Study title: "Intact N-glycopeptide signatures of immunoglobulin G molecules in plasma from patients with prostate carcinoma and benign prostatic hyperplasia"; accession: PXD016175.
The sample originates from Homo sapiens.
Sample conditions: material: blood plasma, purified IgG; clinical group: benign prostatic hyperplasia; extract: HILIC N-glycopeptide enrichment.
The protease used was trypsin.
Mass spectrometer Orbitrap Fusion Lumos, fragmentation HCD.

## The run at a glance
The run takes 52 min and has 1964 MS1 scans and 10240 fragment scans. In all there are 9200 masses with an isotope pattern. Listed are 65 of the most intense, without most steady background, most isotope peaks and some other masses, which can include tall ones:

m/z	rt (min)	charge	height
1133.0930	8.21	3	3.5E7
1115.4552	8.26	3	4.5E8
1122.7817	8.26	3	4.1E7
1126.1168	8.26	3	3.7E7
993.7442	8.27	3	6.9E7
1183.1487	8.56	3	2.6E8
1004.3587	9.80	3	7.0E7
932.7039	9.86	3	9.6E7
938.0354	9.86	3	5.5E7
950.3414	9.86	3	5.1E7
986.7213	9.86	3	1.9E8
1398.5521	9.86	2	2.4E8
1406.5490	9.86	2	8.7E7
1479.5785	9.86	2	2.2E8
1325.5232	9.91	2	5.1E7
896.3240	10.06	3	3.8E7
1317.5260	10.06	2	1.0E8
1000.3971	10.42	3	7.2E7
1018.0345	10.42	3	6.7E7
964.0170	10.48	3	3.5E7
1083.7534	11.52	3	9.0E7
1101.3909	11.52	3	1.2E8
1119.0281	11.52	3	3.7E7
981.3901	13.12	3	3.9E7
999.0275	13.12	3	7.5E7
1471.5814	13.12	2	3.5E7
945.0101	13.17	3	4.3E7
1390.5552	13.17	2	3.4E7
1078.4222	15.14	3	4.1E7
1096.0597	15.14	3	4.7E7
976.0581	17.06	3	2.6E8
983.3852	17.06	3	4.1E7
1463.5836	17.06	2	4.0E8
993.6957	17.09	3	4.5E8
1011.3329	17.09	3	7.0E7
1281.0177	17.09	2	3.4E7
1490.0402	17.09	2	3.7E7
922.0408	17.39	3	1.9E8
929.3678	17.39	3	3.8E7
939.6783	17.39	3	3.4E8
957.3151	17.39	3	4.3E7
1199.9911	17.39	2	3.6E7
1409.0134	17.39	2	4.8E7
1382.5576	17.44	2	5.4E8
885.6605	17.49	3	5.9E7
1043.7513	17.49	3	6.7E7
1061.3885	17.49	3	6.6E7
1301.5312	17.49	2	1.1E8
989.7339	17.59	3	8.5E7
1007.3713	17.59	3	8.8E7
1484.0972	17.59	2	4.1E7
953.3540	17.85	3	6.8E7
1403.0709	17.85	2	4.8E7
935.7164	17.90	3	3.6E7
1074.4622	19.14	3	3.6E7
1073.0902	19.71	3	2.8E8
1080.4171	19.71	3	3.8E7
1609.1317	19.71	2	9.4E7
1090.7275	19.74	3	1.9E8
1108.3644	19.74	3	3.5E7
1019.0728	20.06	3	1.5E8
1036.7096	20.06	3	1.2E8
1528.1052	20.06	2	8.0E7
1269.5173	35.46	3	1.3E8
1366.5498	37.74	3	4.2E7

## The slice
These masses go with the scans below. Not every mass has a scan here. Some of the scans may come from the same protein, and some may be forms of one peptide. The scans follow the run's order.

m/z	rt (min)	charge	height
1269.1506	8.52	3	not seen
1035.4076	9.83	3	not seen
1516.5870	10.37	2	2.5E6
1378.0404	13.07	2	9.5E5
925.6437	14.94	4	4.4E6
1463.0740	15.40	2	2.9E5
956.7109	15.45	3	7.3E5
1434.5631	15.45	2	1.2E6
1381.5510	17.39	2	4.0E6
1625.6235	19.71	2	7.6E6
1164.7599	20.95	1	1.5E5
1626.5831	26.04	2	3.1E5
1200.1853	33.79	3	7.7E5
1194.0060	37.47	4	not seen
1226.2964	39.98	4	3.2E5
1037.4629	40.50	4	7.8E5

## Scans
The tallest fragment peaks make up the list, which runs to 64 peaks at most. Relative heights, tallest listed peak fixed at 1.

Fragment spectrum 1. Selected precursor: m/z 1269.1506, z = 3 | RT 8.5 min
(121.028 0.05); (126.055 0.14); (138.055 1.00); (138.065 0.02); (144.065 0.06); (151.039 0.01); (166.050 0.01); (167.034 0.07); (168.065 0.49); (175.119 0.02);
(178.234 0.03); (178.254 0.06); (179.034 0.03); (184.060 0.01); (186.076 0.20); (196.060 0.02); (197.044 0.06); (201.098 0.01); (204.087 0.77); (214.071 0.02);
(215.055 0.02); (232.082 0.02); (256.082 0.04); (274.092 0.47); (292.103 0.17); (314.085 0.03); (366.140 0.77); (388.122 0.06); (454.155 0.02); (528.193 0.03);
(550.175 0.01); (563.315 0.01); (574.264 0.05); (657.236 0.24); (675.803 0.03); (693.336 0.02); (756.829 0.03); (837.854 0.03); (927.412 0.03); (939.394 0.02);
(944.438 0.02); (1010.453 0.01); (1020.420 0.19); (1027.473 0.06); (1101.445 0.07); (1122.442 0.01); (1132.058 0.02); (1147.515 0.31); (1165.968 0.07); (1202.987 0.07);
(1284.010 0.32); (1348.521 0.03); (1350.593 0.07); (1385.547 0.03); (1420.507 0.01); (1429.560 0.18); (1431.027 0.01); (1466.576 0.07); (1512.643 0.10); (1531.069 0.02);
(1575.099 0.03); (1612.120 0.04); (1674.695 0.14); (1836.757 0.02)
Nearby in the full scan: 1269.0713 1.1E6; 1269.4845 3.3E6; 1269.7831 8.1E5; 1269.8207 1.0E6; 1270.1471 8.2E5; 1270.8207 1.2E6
What each peak is: y1 = 175.12, y6 = 693.34, HexNAc fragment = 138.06, HexNAc fragment = 144.07, HexNAc-2H2O = 168.07, HexNAc-H2O = 186.08, HexNAc = 204.09, NeuAc-H2O = 274.09, NeuAc = 292.10, HexHexNAc = 366.14, Hex2HexNAc = 528.19, Y1++ = 574.26, HexHexNAcNeuAc = 657.24, Y2++ = 675.80, Y3++ = 756.83, Y4++ = 837.85, Y0 = 944.44, Y1 = 1147.52, Y2 = 1350.59, Y3 = 1512.64, Y4 = 1674.70, Y5 = 1836.76
Best match: HN(+2861.00)STGC(+57.02)LR
P(correct): 90%
From: Clusterin (CLU, P10909)

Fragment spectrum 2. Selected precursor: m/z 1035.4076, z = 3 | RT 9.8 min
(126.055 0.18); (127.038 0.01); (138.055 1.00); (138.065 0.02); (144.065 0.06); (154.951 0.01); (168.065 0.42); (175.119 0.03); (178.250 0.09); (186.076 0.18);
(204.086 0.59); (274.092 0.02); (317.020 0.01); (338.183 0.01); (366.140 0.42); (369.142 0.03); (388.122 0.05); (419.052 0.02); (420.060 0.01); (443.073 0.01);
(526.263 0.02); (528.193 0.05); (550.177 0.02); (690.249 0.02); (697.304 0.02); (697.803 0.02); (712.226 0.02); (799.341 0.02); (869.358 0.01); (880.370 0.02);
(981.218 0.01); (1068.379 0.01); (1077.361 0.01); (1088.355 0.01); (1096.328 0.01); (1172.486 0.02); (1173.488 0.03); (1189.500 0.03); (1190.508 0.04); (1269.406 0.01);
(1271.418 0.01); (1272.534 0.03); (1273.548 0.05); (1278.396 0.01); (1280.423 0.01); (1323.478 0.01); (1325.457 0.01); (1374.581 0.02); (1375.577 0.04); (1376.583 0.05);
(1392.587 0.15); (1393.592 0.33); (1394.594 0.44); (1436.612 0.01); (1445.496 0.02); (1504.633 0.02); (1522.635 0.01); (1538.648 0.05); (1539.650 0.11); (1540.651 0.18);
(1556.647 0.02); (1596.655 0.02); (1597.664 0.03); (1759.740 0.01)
What each peak is: y1 = 175.12, y2 = 338.18, y4 = 526.26, b3-H2O = 369.14, HexNAc fragment = 138.06, HexNAc fragment = 144.07, HexNAc-2H2O = 168.07, HexNAc-H2O = 186.08, HexNAc = 204.09, HexHexNAc = 366.14, Hex2HexNAc = 528.19, Y1 = 1376.58, Y1+Fuc = 1522.64
Best match: EEQFN(+1930.69)STYR
P(correct): 90%
From: Immunoglobulin heavy constant gamma 4 (IGHG4, P01861)

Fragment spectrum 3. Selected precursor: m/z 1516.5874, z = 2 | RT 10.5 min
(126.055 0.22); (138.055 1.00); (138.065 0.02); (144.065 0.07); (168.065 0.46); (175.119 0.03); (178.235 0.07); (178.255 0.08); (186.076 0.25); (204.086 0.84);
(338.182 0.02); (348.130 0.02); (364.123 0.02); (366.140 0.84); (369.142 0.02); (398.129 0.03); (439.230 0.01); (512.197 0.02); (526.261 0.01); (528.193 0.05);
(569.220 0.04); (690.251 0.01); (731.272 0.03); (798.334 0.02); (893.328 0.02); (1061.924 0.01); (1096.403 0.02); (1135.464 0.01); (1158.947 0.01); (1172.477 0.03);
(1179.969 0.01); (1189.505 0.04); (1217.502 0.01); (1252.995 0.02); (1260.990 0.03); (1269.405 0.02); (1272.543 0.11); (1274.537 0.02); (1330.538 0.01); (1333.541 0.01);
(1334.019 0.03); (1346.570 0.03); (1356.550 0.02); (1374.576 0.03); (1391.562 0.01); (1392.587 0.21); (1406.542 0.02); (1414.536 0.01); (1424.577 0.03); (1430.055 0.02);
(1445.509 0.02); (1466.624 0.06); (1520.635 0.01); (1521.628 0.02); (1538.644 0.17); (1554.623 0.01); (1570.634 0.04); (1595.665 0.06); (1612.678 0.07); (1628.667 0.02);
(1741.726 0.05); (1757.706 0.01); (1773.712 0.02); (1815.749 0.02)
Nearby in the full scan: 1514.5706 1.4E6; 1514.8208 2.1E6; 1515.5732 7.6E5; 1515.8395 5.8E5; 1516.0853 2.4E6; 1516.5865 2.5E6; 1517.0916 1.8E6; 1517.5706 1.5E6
What each peak is: nothing assigned
Best match: no confident match

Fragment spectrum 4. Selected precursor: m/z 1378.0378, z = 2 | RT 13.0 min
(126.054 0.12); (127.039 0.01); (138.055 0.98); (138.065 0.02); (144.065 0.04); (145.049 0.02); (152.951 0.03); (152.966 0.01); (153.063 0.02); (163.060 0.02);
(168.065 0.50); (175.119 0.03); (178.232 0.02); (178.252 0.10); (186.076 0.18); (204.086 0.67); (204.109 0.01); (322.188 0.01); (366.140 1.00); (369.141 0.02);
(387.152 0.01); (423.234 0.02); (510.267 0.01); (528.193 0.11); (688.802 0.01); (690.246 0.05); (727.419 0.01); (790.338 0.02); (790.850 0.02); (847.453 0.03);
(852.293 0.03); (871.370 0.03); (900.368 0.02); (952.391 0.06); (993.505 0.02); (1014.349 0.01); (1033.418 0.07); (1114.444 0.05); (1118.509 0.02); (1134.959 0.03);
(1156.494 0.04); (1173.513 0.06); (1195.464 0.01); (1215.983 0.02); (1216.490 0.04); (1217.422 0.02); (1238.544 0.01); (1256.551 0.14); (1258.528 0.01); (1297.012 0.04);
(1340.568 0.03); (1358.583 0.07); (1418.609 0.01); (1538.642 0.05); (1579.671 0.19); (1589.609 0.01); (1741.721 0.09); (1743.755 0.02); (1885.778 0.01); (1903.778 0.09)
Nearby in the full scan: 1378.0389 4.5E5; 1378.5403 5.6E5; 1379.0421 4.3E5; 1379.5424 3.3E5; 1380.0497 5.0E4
What each peak is: y1 = 175.12, y2 = 322.19, y3 = 423.23, y4 = 510.27, b3 = 387.15, b3-H2O = 369.14, HexNAc fragment = 138.06, HexNAc fragment = 144.07, HexNAc-2H2O = 168.07, HexNAc-H2O = 186.08, HexNAc = 204.09, HexHexNAc = 366.14, Hex2HexNAc = 528.19, Y1++ = 688.80, Y2++ = 790.34, Y3++ = 871.37, Y4++ = 952.39, Y5++ = 1033.42, Y0 = 1173.51, Y2 = 1579.67, Y3 = 1741.72, Y4 = 1903.78
Best match: EEQYN(+1581.56)STFR
P(correct): 90%
From: Immunoglobulin heavy constant gamma 3 (IGHG3, P01860)

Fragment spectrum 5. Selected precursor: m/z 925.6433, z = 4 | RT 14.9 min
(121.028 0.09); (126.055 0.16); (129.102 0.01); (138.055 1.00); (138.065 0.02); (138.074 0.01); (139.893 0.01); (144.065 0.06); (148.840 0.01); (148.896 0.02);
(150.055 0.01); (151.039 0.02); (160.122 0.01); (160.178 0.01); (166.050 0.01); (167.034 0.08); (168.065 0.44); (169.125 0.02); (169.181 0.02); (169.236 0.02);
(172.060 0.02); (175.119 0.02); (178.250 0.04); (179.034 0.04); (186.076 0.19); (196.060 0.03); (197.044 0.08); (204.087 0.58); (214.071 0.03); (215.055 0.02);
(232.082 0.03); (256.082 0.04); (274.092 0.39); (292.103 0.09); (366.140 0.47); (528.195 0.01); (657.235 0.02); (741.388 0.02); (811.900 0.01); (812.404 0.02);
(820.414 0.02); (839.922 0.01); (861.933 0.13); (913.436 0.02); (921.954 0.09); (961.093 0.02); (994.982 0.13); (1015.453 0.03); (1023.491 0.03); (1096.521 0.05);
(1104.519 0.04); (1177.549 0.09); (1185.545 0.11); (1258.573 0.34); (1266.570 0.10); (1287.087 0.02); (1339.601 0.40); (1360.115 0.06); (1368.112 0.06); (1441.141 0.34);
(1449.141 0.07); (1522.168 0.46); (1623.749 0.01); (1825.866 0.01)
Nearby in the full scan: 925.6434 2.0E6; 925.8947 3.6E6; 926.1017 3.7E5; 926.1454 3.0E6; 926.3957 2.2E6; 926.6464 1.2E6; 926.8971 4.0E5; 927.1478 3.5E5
What each peak is: nothing assigned
Best match: no reliable match

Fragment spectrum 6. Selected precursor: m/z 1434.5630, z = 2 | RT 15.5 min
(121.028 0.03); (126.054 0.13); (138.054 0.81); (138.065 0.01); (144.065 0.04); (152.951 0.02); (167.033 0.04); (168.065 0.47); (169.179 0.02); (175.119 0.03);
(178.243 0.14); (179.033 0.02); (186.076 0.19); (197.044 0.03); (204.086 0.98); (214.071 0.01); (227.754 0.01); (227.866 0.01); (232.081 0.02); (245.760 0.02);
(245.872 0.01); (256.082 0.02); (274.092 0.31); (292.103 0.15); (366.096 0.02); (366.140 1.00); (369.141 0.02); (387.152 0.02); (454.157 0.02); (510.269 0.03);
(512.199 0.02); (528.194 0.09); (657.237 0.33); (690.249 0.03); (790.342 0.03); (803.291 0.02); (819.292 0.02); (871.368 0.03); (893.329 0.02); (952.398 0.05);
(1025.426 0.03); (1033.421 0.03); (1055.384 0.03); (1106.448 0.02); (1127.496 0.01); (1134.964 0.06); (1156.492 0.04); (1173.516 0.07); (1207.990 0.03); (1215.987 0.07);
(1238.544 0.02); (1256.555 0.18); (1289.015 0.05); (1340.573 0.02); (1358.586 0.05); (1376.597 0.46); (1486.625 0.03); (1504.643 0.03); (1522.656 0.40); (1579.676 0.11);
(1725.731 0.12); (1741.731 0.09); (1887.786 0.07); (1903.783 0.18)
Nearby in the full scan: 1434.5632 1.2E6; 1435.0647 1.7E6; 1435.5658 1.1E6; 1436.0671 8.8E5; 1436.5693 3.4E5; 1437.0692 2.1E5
What each peak is: y1 = 175.12, y4 = 510.27, b3 = 387.15, b3-H2O = 369.14, HexNAc fragment = 138.05, HexNAc fragment = 144.07, HexNAc-2H2O = 168.07, HexNAc-H2O = 186.08, HexNAc = 204.09, NeuAc-H2O = 274.09, NeuAc = 292.10, HexHexNAc = 366.14, HexHexNAcFuc = 512.20, Hex2HexNAc = 528.19, HexHexNAcNeuAc = 657.24, Y2++ = 790.34, Y3++ = 871.37, Y4++ = 952.40, Y5++ = 1033.42, Y0 = 1173.52, Y1 = 1376.60, Y1+Fuc = 1522.66, Y2 = 1579.68, Y2+Fuc = 1725.73, Y3 = 1741.73, Y4 = 1903.78
Best match: EEQYN(+1694.60)STFR
P(correct): 90%
From: Immunoglobulin heavy constant gamma 3 (IGHG3, P01860)

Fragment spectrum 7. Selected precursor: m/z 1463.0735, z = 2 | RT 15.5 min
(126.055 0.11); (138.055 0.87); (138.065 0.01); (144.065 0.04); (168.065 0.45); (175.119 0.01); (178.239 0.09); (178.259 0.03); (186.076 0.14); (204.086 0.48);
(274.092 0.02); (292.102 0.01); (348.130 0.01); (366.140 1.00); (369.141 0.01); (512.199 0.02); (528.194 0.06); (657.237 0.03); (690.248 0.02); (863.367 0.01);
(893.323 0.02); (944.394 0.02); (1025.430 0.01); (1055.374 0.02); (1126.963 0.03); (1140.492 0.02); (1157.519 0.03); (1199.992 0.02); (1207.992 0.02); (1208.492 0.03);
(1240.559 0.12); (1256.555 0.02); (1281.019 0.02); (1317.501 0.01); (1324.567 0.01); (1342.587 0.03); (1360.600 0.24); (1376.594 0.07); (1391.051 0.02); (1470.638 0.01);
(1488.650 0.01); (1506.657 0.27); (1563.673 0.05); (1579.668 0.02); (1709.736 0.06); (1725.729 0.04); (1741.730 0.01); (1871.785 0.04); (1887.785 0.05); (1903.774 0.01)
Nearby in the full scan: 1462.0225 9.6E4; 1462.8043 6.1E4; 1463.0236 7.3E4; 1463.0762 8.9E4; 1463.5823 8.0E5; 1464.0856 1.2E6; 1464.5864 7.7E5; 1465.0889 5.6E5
What each peak is: nothing assigned
Best match: unknown

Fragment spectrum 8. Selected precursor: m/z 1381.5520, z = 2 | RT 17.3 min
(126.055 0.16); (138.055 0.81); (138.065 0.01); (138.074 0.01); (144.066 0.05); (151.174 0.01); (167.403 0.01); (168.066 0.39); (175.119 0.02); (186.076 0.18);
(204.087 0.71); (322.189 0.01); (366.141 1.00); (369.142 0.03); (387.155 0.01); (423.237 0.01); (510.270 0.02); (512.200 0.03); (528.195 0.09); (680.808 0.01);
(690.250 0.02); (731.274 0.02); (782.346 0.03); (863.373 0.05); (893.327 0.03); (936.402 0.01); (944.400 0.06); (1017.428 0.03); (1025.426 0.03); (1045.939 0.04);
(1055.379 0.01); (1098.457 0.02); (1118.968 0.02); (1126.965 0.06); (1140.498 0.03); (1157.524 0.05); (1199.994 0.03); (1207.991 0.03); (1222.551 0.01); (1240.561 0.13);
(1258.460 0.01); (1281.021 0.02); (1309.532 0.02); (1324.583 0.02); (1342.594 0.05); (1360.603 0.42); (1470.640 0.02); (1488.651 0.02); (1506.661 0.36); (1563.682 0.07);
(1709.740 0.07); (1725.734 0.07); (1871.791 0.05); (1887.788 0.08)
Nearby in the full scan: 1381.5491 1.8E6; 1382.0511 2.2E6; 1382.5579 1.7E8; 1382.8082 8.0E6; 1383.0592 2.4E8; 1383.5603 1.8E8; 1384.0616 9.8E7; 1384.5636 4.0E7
What each peak is: nothing assigned
Best match: none found

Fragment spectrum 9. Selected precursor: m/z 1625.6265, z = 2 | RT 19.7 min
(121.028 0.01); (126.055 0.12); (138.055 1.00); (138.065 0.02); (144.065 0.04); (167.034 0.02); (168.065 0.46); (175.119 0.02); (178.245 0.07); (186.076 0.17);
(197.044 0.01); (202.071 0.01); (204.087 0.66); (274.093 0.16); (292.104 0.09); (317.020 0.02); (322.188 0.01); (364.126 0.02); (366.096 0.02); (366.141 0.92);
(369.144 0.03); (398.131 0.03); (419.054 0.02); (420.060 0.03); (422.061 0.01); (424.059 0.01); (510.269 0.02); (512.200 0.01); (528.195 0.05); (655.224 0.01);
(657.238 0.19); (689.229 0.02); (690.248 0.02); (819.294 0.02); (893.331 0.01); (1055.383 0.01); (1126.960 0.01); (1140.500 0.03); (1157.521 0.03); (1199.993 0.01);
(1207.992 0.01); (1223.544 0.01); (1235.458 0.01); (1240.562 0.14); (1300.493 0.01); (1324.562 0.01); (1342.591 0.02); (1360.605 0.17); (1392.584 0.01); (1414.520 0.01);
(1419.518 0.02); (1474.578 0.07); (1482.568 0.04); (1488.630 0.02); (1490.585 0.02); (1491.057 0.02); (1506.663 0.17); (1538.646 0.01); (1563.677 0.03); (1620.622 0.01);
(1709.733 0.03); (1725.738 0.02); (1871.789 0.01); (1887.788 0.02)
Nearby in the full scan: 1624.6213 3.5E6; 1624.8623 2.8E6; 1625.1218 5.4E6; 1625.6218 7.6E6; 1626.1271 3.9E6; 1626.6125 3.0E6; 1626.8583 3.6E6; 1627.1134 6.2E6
What each peak is: y1 = 175.12, y2 = 322.19, y4 = 510.27, b3-H2O = 369.14, HexNAc fragment = 138.06, HexNAc fragment = 144.07, HexNAc-2H2O = 168.07, HexNAc-H2O = 186.08, HexNAc = 204.09, HexHexNAc = 366.14, HexHexNAcFuc = 512.20, Hex2HexNAc = 528.20, Y0 = 1157.52, Y1 = 1360.61, Y1+Fuc = 1506.66, Y2 = 1563.68, Y2+Fuc = 1709.73, Y3 = 1725.74, Y4 = 1887.79
Best match: EEQFNSTFR, glycosylated (about 2093 Da of glycan, composition uncertain)
P(correct): 90%
From: Immunoglobulin heavy constant gamma 2 (IGHG2, P01859)

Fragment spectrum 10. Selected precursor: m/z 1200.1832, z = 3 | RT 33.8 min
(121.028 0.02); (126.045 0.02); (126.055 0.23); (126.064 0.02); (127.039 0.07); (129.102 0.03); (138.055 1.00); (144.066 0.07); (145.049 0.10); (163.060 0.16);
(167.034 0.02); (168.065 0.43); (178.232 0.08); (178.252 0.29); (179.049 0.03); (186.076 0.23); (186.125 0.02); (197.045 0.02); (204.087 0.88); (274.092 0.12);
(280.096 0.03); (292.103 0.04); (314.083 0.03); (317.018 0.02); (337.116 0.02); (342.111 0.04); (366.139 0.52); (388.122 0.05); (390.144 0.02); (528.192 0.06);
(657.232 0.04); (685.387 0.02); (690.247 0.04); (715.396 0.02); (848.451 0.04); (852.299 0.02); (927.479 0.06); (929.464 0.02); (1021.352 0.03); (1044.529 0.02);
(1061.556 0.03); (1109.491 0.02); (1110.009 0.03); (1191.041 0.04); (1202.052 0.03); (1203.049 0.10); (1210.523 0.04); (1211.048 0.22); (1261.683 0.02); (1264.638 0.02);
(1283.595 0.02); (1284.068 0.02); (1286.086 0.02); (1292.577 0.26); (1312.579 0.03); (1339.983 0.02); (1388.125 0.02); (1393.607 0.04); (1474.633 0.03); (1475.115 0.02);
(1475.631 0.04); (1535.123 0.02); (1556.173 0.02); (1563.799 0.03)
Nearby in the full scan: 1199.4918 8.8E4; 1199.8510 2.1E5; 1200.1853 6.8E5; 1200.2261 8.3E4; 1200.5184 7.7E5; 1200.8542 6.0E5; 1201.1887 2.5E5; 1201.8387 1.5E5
What each peak is: y2 = 342.11, y9 = 1021.35, b7 = 685.39, b8 = 848.45, b10 = 1061.56, b12 = 1261.68, b10-NH3 = 1044.53, HexNAc fragment = 138.06, HexNAc fragment = 144.07, HexNAc-2H2O = 168.07, HexNAc-H2O = 186.08, HexNAc = 204.09, HexHexNAc = 366.14, Hex2HexNAc = 528.19, Y0++ = 1191.04, Y1++ = 1292.58, Y4++ = 1556.17, int(GK) = 186.13, int(AGTC(+57.02)) = 390.14
Best match: STGKPTLYNVSLVM(+15.99)SDTAGTC(+57.02)Y carrying about 1216 Da of N-glycan of unsettled composition, taking the precursor as the M+1 isotope peak
P(correct): 90%
From: Immunoglobulin mu heavy chain (P0DOX6)

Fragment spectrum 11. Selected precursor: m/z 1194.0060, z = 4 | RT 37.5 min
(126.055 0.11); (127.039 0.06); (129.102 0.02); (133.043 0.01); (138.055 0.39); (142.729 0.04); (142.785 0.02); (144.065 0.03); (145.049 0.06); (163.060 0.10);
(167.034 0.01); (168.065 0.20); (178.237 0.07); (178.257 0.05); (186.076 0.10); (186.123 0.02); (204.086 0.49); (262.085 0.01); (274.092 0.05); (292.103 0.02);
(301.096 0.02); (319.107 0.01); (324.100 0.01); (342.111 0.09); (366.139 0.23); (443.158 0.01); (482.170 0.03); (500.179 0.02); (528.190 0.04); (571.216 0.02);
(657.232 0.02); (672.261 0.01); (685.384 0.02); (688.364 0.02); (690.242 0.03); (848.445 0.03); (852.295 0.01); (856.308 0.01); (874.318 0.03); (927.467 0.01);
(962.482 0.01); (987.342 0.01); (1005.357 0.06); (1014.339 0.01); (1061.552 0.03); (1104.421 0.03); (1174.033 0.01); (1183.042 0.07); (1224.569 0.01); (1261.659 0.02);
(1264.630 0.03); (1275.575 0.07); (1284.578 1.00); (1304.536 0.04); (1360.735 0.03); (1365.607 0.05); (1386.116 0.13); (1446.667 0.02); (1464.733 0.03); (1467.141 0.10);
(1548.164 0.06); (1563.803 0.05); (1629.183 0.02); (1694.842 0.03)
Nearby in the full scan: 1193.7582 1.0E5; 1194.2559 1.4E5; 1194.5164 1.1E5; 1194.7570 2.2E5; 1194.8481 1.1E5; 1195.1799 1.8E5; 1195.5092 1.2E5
What each peak is: y2 = 342.11, y3 = 443.16, y4 = 500.18, y5 = 571.22, y6 = 672.26, y8 = 874.32, b7 = 685.38, b8 = 848.45, b9 = 962.48, b10 = 1061.55, b12 = 1261.66, b13 = 1360.74, y2-H2O = 324.10, y4-H2O = 482.17, y8-H2O = 856.31, HexNAc fragment = 138.06, HexNAc fragment = 144.07, HexNAc-2H2O = 168.07, HexNAc-H2O = 186.08, HexNAc = 204.09, NeuAc-H2O = 274.09, NeuAc = 292.10, HexHexNAc = 366.14, Hex2HexNAc = 528.19, HexHexNAcNeuAc = 657.23, Y1+Fuc++ = 1365.61, Y2+Fuc++ = 1467.14, int(GK) = 186.12, int(TC(+57.02)) = 262.09, int(GTC(+57.02)-H2O) = 301.10, int(GTC(+57.02)) = 319.11, int(PTLYNV) = 688.36, Imm-C(cam) = 133.04
Best match: STGKPTLYNVSLVM(+15.99)SDTAGTC(+57.02)Y with an N-glycan of about 2392 Da, composition not settled
P(correct): 90%
From: Immunoglobulin mu heavy chain (P0DOX6)

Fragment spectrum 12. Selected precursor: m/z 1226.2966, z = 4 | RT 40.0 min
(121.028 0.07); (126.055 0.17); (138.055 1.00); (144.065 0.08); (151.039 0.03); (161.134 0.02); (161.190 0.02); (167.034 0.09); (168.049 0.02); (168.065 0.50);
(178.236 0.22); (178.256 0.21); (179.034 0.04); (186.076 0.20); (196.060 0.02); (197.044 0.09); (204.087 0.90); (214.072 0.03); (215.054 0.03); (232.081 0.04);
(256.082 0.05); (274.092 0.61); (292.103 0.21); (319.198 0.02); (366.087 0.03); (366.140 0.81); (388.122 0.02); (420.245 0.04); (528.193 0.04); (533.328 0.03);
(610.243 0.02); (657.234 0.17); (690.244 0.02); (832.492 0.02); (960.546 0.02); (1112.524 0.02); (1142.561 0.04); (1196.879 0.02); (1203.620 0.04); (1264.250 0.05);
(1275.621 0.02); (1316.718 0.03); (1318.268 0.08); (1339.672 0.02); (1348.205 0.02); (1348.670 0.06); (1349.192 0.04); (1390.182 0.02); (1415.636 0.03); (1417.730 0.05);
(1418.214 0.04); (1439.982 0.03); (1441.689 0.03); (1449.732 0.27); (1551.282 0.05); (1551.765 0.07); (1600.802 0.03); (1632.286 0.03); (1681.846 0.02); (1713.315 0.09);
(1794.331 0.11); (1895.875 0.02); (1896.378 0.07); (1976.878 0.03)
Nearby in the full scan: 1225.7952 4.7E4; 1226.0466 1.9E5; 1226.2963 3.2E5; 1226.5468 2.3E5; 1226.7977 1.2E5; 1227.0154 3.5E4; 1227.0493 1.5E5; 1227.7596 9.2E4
What each peak is: y3 = 319.20, y4 = 420.25, y5 = 533.33, y7 = 832.49, y8 = 960.55, y10 = 1203.62, y11 = 1316.72, HexNAc fragment = 138.06, HexNAc fragment = 144.07, HexNAc-2H2O = 168.07, HexNAc-H2O = 186.08, HexNAc = 204.09, NeuAc-H2O = 274.09, NeuAc = 292.10, HexHexNAc = 366.14, Hex2HexNAc = 528.19, HexHexNAcNeuAc = 657.23, Y4+++ = 1142.56, Y0++ = 1348.21, Y1++ = 1449.73, Y2++ = 1551.28, Y3++ = 1632.29, Y4++ = 1713.32, Y5++ = 1794.33
Best match: M(+15.99)VSHHN(+2204.77)LTTGATLINEQWLLTTAK as its M+2 isotope
P(correct): 90%
From: Haptoglobin (HP, P00738) (or a close relative)

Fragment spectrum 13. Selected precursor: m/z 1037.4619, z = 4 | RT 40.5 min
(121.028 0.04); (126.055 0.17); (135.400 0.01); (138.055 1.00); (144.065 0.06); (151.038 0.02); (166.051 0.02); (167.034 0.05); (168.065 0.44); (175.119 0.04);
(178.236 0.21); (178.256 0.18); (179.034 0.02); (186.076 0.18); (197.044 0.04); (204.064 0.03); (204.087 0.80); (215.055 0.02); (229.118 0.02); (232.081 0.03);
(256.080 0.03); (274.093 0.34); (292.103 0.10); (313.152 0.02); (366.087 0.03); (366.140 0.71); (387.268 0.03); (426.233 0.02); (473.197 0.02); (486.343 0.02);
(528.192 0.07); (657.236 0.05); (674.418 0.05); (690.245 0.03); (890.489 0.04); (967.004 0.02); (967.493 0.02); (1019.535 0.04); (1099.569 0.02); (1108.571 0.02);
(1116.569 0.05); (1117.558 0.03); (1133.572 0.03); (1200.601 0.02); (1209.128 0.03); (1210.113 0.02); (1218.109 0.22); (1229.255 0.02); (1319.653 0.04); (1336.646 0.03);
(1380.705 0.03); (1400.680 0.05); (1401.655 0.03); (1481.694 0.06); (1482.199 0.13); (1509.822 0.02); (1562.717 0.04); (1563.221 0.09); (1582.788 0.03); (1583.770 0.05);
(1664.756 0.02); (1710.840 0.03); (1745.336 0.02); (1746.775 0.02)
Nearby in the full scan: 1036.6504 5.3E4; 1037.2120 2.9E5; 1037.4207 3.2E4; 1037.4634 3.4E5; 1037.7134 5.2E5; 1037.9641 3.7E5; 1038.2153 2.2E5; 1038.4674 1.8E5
What each peak is: y1 = 175.12, y3 = 387.27, y4 = 486.34, y6 = 674.42, y8 = 890.49, y9 = 1019.54, y10 = 1133.57, y17++ = 967.00, b2 = 229.12, b10 = 1099.57, y10-NH3 = 1116.57, HexNAc fragment = 138.06, HexNAc fragment = 144.07, HexNAc-2H2O = 168.07, HexNAc-H2O = 186.08, HexNAc = 204.09, NeuAc-H2O = 274.09, NeuAc = 292.10, HexHexNAc = 366.14, Hex2HexNAc = 528.19, HexHexNAcNeuAc = 657.24, Y1++ = 1218.11, Y2++ = 1319.65, Y3++ = 1400.68, Y4++ = 1481.69, Y5++ = 1562.72, int(PTN) = 313.15, int(PTNL) = 426.23, Y4++ iso1 = 1482.20, Y5++ iso1 = 1563.22
Best match: LDAPTNLQFVN(+1913.68)ETDSTVLVR as its M+1 isotope
P(correct): 90%
From: Fibronectin (FN1, P02751)

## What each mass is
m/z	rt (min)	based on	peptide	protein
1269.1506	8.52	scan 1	HN(+2861.00)STGC(+57.02)LR	CLU
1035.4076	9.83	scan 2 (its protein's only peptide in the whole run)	EEQFN(+1930.69)STYR	IGHG4 (rests on one peptide)
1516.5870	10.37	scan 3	unassigned	-
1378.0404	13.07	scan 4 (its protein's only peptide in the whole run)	EEQYN(+1581.56)STFR	IGHG3 (rests on one peptide)
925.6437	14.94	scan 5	unassigned	-
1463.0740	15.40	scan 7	unassigned	-
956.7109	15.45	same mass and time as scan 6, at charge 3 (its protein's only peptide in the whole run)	EEQYN(+1694.60)STFR	IGHG3 (rests on one peptide)
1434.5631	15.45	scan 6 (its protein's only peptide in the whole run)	EEQYN(+1694.60)STFR	IGHG3 (rests on one peptide)
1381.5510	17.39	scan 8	unassigned	-
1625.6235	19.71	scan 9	EEQFNSTFR, glycosylated (about 2093 Da of glycan, composition uncertain)	IGHG2
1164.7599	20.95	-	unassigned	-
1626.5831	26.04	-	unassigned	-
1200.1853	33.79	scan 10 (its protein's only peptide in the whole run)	STGKPTLYNVSLVM(+15.99)SDTAGTC(+57.02)Y, glycosylated (about 1216 Da of glycan, composition uncertain), taking the precursor as the M+1 isotope peak	Immunoglobulin mu heavy chain (P0DOX6) (rests on one peptide)
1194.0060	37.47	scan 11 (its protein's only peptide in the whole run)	STGKPTLYNVSLVM(+15.99)SDTAGTC(+57.02)Y with an N-glycan of about 2392 Da, composition not settled	Immunoglobulin mu heavy chain (P0DOX6) (rests on one peptide)
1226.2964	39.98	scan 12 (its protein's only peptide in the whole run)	M(+15.99)VSHHN(+2204.77)LTTGATLINEQWLLTTAK as its M+2 isotope	HP (or a close relative) (rests on one peptide)
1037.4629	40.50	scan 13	LDAPTNLQFVN(+1913.68)ETDSTVLVR as its M+1 isotope	FN1